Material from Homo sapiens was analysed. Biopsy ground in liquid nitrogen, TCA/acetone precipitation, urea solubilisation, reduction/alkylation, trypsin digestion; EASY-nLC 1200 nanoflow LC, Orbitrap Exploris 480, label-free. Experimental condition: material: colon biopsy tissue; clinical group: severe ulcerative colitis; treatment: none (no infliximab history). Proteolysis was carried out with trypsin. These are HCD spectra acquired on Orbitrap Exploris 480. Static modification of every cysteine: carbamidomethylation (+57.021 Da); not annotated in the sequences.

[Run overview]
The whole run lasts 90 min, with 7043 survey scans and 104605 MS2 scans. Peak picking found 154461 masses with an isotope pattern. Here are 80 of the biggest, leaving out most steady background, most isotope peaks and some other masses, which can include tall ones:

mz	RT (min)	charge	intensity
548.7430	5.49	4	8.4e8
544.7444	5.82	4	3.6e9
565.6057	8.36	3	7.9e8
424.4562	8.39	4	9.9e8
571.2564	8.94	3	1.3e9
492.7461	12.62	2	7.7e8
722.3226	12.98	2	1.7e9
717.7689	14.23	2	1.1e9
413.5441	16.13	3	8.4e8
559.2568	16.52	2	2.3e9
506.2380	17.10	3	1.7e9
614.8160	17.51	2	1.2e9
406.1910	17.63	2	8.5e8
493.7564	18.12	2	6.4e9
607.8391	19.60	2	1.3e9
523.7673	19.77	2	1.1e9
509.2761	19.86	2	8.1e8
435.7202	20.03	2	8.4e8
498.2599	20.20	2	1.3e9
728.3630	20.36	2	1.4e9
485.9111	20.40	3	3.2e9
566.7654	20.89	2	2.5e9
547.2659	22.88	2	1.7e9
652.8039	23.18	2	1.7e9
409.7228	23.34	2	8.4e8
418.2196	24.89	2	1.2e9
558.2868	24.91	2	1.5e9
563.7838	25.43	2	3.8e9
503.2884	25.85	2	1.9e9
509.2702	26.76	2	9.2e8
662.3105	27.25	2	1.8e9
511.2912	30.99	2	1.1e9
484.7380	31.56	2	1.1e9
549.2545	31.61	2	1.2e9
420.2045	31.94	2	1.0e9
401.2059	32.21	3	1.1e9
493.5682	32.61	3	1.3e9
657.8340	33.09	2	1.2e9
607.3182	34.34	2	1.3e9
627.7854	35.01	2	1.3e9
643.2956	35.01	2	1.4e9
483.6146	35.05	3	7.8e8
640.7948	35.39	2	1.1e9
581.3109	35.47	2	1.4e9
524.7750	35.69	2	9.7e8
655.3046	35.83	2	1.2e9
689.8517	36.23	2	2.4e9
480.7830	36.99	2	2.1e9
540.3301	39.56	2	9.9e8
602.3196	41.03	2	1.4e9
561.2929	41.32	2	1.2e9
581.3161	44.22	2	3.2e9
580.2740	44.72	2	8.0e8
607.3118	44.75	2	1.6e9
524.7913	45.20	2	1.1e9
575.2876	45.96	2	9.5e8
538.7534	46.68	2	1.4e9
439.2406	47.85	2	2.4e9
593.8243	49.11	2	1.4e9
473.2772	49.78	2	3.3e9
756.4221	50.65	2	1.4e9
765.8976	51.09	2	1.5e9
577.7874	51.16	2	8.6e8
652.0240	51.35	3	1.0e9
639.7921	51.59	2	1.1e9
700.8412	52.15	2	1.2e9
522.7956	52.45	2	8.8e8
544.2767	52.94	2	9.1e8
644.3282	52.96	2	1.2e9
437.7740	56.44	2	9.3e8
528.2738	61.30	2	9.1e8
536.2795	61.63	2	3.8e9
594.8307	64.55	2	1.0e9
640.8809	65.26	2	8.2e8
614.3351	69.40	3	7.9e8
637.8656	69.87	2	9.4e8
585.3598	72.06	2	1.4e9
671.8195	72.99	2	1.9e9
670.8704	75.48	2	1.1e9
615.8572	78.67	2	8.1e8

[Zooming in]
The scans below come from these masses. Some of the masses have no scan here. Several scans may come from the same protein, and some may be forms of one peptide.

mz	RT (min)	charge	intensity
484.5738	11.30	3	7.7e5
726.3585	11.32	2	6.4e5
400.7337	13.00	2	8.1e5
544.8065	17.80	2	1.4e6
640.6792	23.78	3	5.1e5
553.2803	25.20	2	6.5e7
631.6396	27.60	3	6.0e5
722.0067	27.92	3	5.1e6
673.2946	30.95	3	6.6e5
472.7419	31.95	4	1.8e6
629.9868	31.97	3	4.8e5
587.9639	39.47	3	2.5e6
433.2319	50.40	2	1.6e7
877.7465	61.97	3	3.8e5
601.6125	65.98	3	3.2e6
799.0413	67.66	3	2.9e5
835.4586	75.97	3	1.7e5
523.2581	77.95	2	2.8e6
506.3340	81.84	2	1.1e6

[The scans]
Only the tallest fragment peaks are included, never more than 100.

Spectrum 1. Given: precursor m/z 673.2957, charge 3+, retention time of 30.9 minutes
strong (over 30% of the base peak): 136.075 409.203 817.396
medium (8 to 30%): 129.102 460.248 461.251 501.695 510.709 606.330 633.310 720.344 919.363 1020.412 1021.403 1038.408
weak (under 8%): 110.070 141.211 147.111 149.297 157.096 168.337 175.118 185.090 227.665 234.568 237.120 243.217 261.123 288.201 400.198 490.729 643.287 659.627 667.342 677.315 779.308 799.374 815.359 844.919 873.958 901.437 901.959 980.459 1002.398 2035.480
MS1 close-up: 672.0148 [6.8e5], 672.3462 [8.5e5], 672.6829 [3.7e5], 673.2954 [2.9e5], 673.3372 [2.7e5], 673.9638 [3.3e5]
Explained peaks: 175.118 -> y1, 288.201 -> y2, 633.310 -> y5, 720.344 -> y6, 817.396 -> y7, 409.203 -> y7(2+), 980.459 -> y8, 490.729 -> y8(2+), 261.123 -> b2, 779.308 -> b7, 1038.408 -> b10, 799.374 -> y7-18, 400.198 -> y7-18(2+), 919.363 -> b9-18, 1020.412 -> b10-18, 157.096 -> internal-PS-28, 185.090 -> internal-PS, 643.287 -> internal-PSGCQL, 136.075 -> immonium Y
Rank 1: YPVCGSDGTTYPSGCQLR
Posterior probability: 90%
Source protein: Insulin-like growth factor-binding protein 7 (IGFBP7, Q16270)

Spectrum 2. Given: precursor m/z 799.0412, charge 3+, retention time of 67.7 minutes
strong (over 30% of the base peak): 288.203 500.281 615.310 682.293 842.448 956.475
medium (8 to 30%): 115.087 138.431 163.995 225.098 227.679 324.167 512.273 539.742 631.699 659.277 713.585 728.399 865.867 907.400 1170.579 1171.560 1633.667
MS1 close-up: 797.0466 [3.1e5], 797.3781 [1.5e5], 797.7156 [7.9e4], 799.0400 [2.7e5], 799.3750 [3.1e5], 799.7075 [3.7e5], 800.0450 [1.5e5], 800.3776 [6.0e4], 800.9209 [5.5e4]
Explained peaks: 288.203 -> y2, 500.281 -> y4, 615.310 -> y5, 728.399 -> y6, 842.448 -> y7, 956.475 -> y8, 1170.579 -> y10, 225.098 -> b2, 324.167 -> b3, 682.293 -> b6, 907.400 -> b8, 539.742 -> b10(2+), 659.277 -> internal-PQNGFD
Rank 1: SHVGWDPQNGFDVNNLDPDLR
Posterior probability: 99%
Source protein: Actin nucleation-promoting factor WAS (WAS, P42768)

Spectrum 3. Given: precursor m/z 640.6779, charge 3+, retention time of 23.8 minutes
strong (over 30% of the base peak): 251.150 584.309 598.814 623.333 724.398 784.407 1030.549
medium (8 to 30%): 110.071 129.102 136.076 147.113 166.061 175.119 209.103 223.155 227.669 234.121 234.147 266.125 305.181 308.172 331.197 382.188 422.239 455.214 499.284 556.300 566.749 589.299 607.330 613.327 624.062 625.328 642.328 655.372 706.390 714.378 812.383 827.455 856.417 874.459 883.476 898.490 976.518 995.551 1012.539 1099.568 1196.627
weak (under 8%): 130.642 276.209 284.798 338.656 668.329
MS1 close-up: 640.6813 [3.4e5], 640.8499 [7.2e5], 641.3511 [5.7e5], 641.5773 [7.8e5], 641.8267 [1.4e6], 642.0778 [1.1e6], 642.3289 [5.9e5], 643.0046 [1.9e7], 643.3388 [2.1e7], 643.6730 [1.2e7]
Explained peaks: 147.113 -> y1, 234.147 -> y2, 331.197 -> y3, 499.284 -> y5, 613.327 -> y6, 714.378 -> y7, 827.455 -> y8, 898.490 -> y9, 1012.539 -> y10, 1099.568 -> y11, 1196.627 -> y12, 598.814 -> y12(2+), 625.328 -> b7, 724.398 -> b8, 129.102 -> y1-18, 706.390 -> b8-18, 422.239 -> internal-PPGAV
Rank 1: SSKPPGAVPSNALTNPAPSK
Posterior probability: 99%
Source protein: Mitochondrial antiviral-signaling protein (MAVS, Q7Z434)

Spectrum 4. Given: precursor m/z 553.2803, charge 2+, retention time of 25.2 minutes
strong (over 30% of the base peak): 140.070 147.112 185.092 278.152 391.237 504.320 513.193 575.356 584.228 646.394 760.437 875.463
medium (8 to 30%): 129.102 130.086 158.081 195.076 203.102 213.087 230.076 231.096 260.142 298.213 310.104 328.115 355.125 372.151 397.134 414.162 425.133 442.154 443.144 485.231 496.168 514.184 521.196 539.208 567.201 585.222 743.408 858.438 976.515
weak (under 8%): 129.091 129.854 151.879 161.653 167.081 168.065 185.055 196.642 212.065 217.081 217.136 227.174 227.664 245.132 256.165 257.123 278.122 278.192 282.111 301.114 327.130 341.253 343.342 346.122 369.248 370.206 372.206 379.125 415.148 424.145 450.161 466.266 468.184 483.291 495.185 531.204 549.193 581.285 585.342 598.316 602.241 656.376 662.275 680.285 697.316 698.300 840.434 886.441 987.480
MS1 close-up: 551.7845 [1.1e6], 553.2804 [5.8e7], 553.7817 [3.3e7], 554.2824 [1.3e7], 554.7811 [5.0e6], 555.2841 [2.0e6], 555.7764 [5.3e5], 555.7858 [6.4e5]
Explained peaks: 147.112 -> y1, 278.152 -> y2, 391.237 -> y3, 504.320 -> y4, 575.356 -> y5, 646.394 -> y6, 760.437 -> y7, 875.463 -> y8, 976.515 -> y9, 231.096 -> b2, 346.122 -> b3, 531.204 -> b5, 602.241 -> b6, 129.102 -> y1-18, 130.086 -> y1-17, 260.142 -> y2-18, 743.408 -> y7-17, 372.206 -> y7-17(2+), 858.438 -> y8-17, 213.087 -> b2-18, 328.115 -> b3-18, 442.154 -> b4-18, 443.144 -> b4-17, 513.193 -> b5-18, 584.228 -> b6-18, 697.316 -> b7-18, 698.300 -> b7-17, 203.102 -> a2, 217.081 -> internal-TD, 217.136 -> internal-IM-28, 227.174 -> internal-II, 230.076 -> internal-DN, 245.132 -> internal-IM, 256.165 -> internal-AAI, 257.123 -> internal-NAA, 298.213 -> internal-AII, 301.114 -> internal-DNA, 369.248 -> internal-AAII, 370.206 -> internal-NAAI, 372.151 -> internal-DNAA
Rank 1: ETDNAAIIMK
Posterior probability: 99%
Source protein: Glia maturation factor gamma (GMFG, O60234)

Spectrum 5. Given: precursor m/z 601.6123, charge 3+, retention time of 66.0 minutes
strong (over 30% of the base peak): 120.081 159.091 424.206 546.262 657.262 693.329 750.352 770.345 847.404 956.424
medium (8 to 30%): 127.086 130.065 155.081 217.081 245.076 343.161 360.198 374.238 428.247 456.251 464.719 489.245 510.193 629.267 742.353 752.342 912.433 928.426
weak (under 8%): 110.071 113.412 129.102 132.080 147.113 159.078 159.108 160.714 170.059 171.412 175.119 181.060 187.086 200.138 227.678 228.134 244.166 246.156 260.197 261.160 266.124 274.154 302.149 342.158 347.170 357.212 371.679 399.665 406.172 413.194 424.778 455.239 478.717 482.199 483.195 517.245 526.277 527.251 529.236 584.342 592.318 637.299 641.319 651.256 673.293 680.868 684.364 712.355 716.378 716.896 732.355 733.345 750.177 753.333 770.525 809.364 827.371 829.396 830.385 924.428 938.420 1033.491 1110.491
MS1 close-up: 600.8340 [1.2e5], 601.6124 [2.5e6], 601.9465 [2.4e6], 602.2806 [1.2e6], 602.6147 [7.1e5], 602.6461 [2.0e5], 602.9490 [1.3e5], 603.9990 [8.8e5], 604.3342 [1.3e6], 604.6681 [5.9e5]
Explained peaks: 175.119 -> y1, 246.156 -> y2, 360.198 -> y3, 489.245 -> y4, 546.262 -> y5, 693.329 -> y6, 347.170 -> y6(2+), 750.352 -> y7, 847.404 -> y8, 424.206 -> y8(2+), 1033.491 -> y9, 517.245 -> y9(2+), 245.076 -> b2, 510.193 -> b5, 657.262 -> b6, 770.345 -> b7, 956.424 -> b8, 478.717 -> b8(2+), 1110.491 -> b10, 529.236 -> y5-17, 829.396 -> y8-18, 830.385 -> y8-17, 752.342 -> b7-18, 938.420 -> b8-18, 217.081 -> a2, 482.199 -> a5, 629.267 -> a6, 742.353 -> a7, 928.426 -> a8, 127.086 -> internal-PG-28, 155.081 -> internal-PG, 261.160 -> internal-FL, 266.124 -> internal-AGH, 302.149 -> internal-PGF, 342.158 -> internal-GHF, 413.194 -> internal-AGHF, 455.239 -> internal-GHFL, 110.071 -> immonium H, 120.081 -> immonium F, 159.091 -> immonium W
Rank 1: DEAGHFLWPGFGENAR
Posterior probability: 99%
Source protein: Phosphoenolpyruvate carboxykinase [GTP], mitochondrial (PCK2, Q16822)

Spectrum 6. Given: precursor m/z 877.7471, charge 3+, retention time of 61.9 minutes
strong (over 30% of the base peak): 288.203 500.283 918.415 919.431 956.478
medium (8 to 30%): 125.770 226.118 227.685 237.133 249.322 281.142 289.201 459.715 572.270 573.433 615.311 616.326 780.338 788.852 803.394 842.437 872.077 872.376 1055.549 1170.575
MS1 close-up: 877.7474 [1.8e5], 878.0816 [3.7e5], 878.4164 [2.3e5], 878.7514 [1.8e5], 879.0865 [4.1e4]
Compared with scan 2, this peptide measures about 236.12 Da heavier. The peaks in common include scan 2's y2, y4, y5, y7, y8 and y10. Moved by the same mass: that scan's b6 to 918.415 (b8 here).
Explained peaks: 288.203 -> y2, 500.283 -> y4, 615.311 -> y5, 842.437 -> y7, 956.478 -> y8, 1055.549 -> y9, 1170.575 -> y10, 237.133 -> b2, 803.394 -> b7, 918.415 -> b8, 459.715 -> b8(2+), 572.270 -> b10(2+), 788.852 -> b14(2+), 780.338 -> b14-17(2+), 872.077 -> precursor-17(3+), 226.118 -> internal-PQ
Rank 1: HVSHVGWDPQNGFDVNNLDPDLR
Posterior probability: 99%
Source protein: Actin nucleation-promoting factor WAS (WAS, P42768)

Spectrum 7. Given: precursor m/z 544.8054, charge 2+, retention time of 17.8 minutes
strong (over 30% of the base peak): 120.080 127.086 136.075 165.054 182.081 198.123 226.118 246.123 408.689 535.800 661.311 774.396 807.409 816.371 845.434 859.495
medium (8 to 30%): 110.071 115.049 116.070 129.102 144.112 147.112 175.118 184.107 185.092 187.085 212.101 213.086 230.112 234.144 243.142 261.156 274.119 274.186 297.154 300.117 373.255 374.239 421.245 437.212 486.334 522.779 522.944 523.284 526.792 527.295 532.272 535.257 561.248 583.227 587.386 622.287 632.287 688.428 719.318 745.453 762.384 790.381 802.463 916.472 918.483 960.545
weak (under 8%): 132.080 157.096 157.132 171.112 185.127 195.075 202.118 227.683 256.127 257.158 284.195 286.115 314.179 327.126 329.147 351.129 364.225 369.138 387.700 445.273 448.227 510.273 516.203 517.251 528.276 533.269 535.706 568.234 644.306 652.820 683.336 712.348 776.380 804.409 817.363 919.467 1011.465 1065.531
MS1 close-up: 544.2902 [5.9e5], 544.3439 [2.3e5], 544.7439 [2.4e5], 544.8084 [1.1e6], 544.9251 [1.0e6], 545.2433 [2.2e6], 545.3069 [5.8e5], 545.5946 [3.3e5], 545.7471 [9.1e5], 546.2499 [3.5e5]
Explained peaks: 175.118 -> y1, 274.186 -> y2, 373.255 -> y3, 486.334 -> y4, 587.386 -> y5, 688.428 -> y6, 745.453 -> y7, 802.463 -> y8, 859.495 -> y9, 960.545 -> y10, 230.112 -> b2, 257.158 -> y2-17, 364.225 -> y7-18(2+), 421.245 -> y9-18(2+), 212.101 -> b2-18, 213.086 -> b2-17, 327.126 -> b4-17, 202.118 -> a2, 535.800 -> precursor-18(2+)
Rank 1: QTGGGTTLVVR
Posterior probability: 99%
Source protein: Immunoglobulin superfamily member 6 (IGSF6, O95976)

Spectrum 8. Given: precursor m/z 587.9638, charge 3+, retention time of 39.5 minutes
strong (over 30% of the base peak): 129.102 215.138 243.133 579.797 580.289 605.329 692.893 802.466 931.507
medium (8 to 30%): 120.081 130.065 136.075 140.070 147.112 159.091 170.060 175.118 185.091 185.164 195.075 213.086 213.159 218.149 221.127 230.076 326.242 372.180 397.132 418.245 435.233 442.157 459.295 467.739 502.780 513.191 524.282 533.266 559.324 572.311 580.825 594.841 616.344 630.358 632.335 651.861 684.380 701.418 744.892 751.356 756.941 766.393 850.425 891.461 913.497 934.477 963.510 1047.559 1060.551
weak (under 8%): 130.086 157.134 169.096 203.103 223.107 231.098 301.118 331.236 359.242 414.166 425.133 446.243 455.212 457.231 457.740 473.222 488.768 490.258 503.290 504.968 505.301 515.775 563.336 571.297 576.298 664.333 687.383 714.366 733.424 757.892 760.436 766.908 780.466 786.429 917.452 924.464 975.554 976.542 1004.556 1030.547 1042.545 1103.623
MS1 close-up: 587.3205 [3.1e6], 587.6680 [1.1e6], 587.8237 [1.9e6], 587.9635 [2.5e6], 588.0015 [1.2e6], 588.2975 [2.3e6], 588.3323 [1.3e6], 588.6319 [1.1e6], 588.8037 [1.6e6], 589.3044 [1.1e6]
Explained peaks: -
Rank 1: no peptide assigned

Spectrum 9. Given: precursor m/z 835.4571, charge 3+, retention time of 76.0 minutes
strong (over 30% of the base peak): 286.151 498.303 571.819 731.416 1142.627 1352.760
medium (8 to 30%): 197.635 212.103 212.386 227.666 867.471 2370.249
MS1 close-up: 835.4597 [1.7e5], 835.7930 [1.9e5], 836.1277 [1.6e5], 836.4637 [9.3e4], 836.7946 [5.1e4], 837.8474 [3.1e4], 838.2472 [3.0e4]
Explained peaks: 731.416 -> y6, 1142.627 -> y10, 571.819 -> y10(2+), 1352.760 -> y12, 286.151 -> b2, 498.303 -> b4, 867.471 -> b8, 212.103 -> internal-PN
Rank 1: [Carbamyl]-NKLVGTPNPSTPLPNTVPQFIAR
Posterior probability: 30%
Could also be: NK[Carbamyl]LVGTPNPSTPLPNTVPQFIAR [5%]; other [65%]
The site of the modification is ambiguous.
Source protein: RNA-binding protein with multiple splicing (RBPMS, Q93062), if the peptide is right

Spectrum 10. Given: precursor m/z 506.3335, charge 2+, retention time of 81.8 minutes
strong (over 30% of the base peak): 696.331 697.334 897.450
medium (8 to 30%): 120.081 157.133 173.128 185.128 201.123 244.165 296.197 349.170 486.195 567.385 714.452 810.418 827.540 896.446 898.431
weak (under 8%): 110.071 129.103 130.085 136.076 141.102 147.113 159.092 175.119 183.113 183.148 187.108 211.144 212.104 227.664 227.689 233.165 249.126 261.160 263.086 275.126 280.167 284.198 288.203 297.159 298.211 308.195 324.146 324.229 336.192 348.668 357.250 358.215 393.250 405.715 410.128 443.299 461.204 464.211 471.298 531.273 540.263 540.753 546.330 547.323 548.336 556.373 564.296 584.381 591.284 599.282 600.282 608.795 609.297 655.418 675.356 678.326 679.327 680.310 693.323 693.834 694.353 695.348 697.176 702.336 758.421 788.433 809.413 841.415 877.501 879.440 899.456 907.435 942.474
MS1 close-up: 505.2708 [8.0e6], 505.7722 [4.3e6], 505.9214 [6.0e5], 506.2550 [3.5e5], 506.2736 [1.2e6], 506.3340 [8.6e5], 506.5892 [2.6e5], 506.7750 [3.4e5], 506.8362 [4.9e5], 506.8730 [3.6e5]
Explained peaks: 147.113 -> y1, 244.165 -> y2, 357.250 -> y3, 567.385 -> y5, 284.198 -> y5(2+), 714.452 -> y6, 827.540 -> y7, 185.128 -> b2, 298.211 -> b3, 655.418 -> b6, 129.103 -> y1-18, 130.085 -> y1-17, 157.133 -> a2, 120.081 -> immonium F
Rank 1: LALFPLLPK
Posterior probability: 90%
Source protein: E3 SUMO-protein ligase ZBED1 (ZBED1, O96006)

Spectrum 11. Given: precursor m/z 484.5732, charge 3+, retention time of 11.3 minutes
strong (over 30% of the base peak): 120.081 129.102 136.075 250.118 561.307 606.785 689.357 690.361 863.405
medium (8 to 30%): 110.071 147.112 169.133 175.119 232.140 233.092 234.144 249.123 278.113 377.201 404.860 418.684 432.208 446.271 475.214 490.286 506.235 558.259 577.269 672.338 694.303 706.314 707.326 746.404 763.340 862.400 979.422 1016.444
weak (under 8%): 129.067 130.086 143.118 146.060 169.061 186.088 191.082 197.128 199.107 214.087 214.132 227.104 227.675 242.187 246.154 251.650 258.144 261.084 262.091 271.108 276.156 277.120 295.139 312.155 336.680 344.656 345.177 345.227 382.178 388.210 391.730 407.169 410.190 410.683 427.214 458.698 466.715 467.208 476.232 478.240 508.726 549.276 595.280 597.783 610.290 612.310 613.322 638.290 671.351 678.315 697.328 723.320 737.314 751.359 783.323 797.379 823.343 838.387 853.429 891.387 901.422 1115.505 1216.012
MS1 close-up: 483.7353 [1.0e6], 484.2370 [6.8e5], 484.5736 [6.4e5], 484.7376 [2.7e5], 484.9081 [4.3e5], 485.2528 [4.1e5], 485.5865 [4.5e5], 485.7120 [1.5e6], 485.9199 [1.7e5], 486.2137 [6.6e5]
Explained peaks: 147.112 -> y1, 276.156 -> y2, 377.201 -> y3, 490.286 -> y4, 746.404 -> y7, 214.132 -> b2, 506.235 -> b4, 577.269 -> b5, 706.314 -> b6, 763.340 -> b7, 382.178 -> b7(2+), 891.387 -> b8, 129.102 -> y1-18, 130.086 -> y1-17, 258.144 -> y2-18, 336.680 -> y6-17(2+), 344.656 -> b6-18(2+), 478.240 -> a4, 549.276 -> a5, 678.315 -> a6, 863.405 -> a8, 136.075 -> immonium Y
Rank 1: GRYEAEGQALTEK
Posterior probability: 99%
Source protein: Protein bicaudal D homolog 2 (BICD2, Q8TD16)

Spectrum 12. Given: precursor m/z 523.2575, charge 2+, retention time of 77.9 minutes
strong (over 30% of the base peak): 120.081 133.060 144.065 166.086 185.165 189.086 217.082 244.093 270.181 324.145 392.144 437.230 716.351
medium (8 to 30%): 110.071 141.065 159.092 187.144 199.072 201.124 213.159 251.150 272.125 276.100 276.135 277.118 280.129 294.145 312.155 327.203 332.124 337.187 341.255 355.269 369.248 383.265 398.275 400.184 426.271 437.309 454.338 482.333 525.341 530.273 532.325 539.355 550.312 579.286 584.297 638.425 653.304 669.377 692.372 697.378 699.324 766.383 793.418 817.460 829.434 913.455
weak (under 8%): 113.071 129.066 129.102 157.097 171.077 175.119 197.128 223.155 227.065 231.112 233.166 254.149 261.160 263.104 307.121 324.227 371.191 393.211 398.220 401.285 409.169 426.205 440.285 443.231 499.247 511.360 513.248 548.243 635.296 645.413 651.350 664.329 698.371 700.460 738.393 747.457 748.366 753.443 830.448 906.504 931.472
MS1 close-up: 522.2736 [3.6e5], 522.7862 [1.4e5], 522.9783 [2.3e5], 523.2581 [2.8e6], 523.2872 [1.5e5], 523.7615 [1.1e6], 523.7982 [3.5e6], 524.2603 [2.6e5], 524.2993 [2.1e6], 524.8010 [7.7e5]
Explained peaks: 133.060 -> y1, 280.129 -> y2, 393.211 -> y3, 530.273 -> y4, 716.351 -> y5, 829.434 -> y6, 217.082 -> b2, 653.304 -> b5, 766.383 -> b6, 913.455 -> b7, 263.104 -> y2-17, 513.248 -> y4-17, 699.324 -> y5-17, 199.072 -> b2-18, 312.155 -> b3-18, 635.296 -> b5-18, 189.086 -> a2, 738.393 -> a6, 398.220 -> internal-HLF, 437.230 -> internal-LWH, 550.312 -> internal-LWHL, 584.297 -> internal-WHLF, 110.071 -> immonium H, 120.081 -> immonium F, 159.092 -> immonium W
Rank 1: DTLWHLFN
Posterior probability: 99%
Source protein: Mitochondrial antiviral-signaling protein (MAVS, Q7Z434)

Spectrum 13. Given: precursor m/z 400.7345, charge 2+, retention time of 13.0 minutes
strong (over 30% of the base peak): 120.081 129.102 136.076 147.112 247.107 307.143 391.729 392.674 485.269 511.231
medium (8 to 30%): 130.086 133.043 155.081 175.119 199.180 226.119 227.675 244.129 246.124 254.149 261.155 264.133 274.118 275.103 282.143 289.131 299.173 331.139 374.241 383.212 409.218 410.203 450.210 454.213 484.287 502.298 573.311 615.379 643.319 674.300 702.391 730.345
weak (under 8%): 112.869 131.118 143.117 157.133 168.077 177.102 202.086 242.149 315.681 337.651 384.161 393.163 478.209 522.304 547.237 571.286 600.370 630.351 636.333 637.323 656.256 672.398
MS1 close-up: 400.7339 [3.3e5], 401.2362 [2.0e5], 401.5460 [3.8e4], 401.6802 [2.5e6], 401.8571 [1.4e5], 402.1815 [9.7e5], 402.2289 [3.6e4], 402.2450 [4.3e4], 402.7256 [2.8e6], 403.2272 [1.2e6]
Explained peaks: 147.112 -> y1, 261.155 -> y2, 374.241 -> y3, 502.298 -> y4, 615.379 -> y5, 672.398 -> y6, 299.173 -> b3, 129.102 -> y1-18, 130.086 -> y1-17, 244.129 -> y2-17, 484.287 -> y4-18, 485.269 -> y4-17, 168.077 -> b2-18, 282.143 -> b3-17, 409.218 -> b4-18, 410.203 -> b4-17, 522.304 -> b5-18, 637.323 -> b6-17, 391.729 -> precursor-18(2+)
Rank 1: QGIQLNK
Posterior probability: 99%
Source protein: Actin nucleation-promoting factor WAS (WAS, P42768)

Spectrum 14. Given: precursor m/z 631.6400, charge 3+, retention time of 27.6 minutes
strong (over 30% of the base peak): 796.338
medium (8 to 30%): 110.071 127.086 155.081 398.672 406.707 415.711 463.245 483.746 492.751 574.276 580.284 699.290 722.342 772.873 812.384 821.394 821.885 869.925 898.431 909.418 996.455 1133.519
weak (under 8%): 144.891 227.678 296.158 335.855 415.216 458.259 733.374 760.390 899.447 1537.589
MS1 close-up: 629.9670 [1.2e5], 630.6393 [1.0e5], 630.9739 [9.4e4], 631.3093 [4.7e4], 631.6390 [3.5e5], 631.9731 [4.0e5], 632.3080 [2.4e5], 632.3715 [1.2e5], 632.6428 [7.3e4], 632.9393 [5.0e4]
Explained peaks: 699.290 -> y5, 796.338 -> y6, 398.672 -> y6(2+), 909.418 -> y7, 996.455 -> y8, 1133.519 -> y9, 722.342 -> y13(2+), 772.873 -> y14(2+), 821.394 -> y15(2+), 869.925 -> y16(2+), 580.284 -> y16(3+), 898.431 -> y17(2+), 155.081 -> b2, 760.390 -> b9, 492.751 -> b11(2+), 812.384 -> y15-18(2+), 483.746 -> b11-18(2+), 127.086 -> a2, 296.158 -> internal-PPT, 110.071 -> immonium H
Rank 1: PGPPTPAAAHSIPYNSCR
Posterior probability: 99%
Source protein: Mitochondrial antiviral-signaling protein (MAVS, Q7Z434)

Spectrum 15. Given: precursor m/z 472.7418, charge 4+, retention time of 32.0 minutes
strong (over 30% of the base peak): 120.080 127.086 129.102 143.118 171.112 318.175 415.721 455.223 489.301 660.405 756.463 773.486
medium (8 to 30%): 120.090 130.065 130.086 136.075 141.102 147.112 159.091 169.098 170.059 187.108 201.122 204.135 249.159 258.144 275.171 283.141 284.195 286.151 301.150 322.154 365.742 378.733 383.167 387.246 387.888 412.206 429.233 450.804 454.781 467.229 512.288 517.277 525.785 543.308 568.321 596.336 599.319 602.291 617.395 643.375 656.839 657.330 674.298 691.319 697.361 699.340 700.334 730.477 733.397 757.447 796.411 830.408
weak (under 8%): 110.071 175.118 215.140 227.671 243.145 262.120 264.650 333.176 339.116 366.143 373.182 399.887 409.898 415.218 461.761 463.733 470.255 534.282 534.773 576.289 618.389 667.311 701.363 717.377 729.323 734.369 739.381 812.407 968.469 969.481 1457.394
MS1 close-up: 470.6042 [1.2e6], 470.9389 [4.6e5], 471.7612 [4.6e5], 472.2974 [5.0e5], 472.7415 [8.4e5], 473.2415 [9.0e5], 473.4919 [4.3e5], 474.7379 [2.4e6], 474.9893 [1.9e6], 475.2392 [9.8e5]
Explained peaks: 147.112 -> y1, 204.135 -> y2, 333.176 -> y3, 543.308 -> y5, 461.761 -> y8(2+), 525.785 -> y9(2+), 599.319 -> y10(2+), 399.887 -> y10(3+), 656.839 -> y11(2+), 576.289 -> b4, 691.319 -> b5, 129.102 -> y1-18, 130.086 -> y1-17, 187.108 -> y2-17, 429.233 -> y4-17, 517.277 -> y9-17(2+), 674.298 -> b5-17, 110.071 -> immonium H, 120.080 -> immonium F, 159.091 -> immonium W
Rank 1: KWNFDFQNHKPLEGK
Posterior probability: 99%
Source protein: Cyclin-dependent kinase inhibitor 1B (CDKN1B, P46527)

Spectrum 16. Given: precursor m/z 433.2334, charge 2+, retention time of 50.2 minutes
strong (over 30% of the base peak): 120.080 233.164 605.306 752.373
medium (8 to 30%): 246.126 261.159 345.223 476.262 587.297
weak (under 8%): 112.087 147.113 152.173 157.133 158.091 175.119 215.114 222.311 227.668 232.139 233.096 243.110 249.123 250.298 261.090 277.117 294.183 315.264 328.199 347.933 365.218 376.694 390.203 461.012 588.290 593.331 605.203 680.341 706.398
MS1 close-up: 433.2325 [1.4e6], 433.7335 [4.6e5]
Explained peaks: 175.119 -> y1, 232.139 -> y2, 345.223 -> y3, 476.262 -> y4, 605.306 -> y5, 752.373 -> y6, 376.694 -> y6(2+), 261.159 -> b2, 390.203 -> b3, 158.091 -> y1-17, 215.114 -> y2-17, 328.199 -> y3-17, 587.297 -> y5-18, 233.164 -> a2, 233.096 -> internal-EM-28, 249.123 -> internal-FE-28, 261.090 -> internal-EM, 277.117 -> internal-FE, 112.087 -> immonium R-17, 120.080 -> immonium F
Rank 1: LFEMLGR
Posterior probability: 99%
Source protein: Actin nucleation-promoting factor WAS (WAS, P42768)

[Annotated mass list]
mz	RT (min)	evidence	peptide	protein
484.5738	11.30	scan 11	GRYEAEGQALTEK	BICD2
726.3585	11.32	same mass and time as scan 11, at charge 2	GRYEAEGQALTEK	BICD2
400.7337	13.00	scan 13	QGIQLNK	WAS
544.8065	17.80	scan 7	QTGGGTTLVVR	IGSF6
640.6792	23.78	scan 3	SSKPPGAVPSNALTNPAPSK	MAVS
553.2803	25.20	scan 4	ETDNAAIIMK	GMFG
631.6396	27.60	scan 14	PGPPTPAAAHSIPYNSCR	MAVS
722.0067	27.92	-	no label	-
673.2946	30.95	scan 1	YPVCGSDGTTYPSGCQLR	IGFBP7
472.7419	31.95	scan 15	KWNFDFQNHKPLEGK	CDKN1B
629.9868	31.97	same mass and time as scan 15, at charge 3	KWNFDFQNHKPLEGK	CDKN1B
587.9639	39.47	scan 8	no label	-
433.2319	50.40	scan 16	LFEMLGR	WAS
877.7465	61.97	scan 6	HVSHVGWDPQNGFDVNNLDPDLR	WAS
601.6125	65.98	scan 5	DEAGHFLWPGFGENAR	PCK2
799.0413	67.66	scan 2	SHVGWDPQNGFDVNNLDPDLR	WAS
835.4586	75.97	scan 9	[Carbamyl]-NKLVGTPNPSTPLPNTVPQFIAR (only a guess)	RBPMS, if the peptide is right
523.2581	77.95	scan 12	DTLWHLFN	MAVS
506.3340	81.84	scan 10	LALFPLLPK	ZBED1

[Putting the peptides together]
- Scans 2, 6, 13 and 16: 4 peptides of Actin nucleation-promoting factor WAS (WAS, P42768). These scans cover residues 35-41, 246-268 and 440-446 of its 502 residues.
- Scans 3, 12 and 14: 3 peptides of Mitochondrial antiviral-signaling protein (MAVS, Q7Z434). These scans cover residues 53-60, 117-134 and 329-348 of its 540 residues.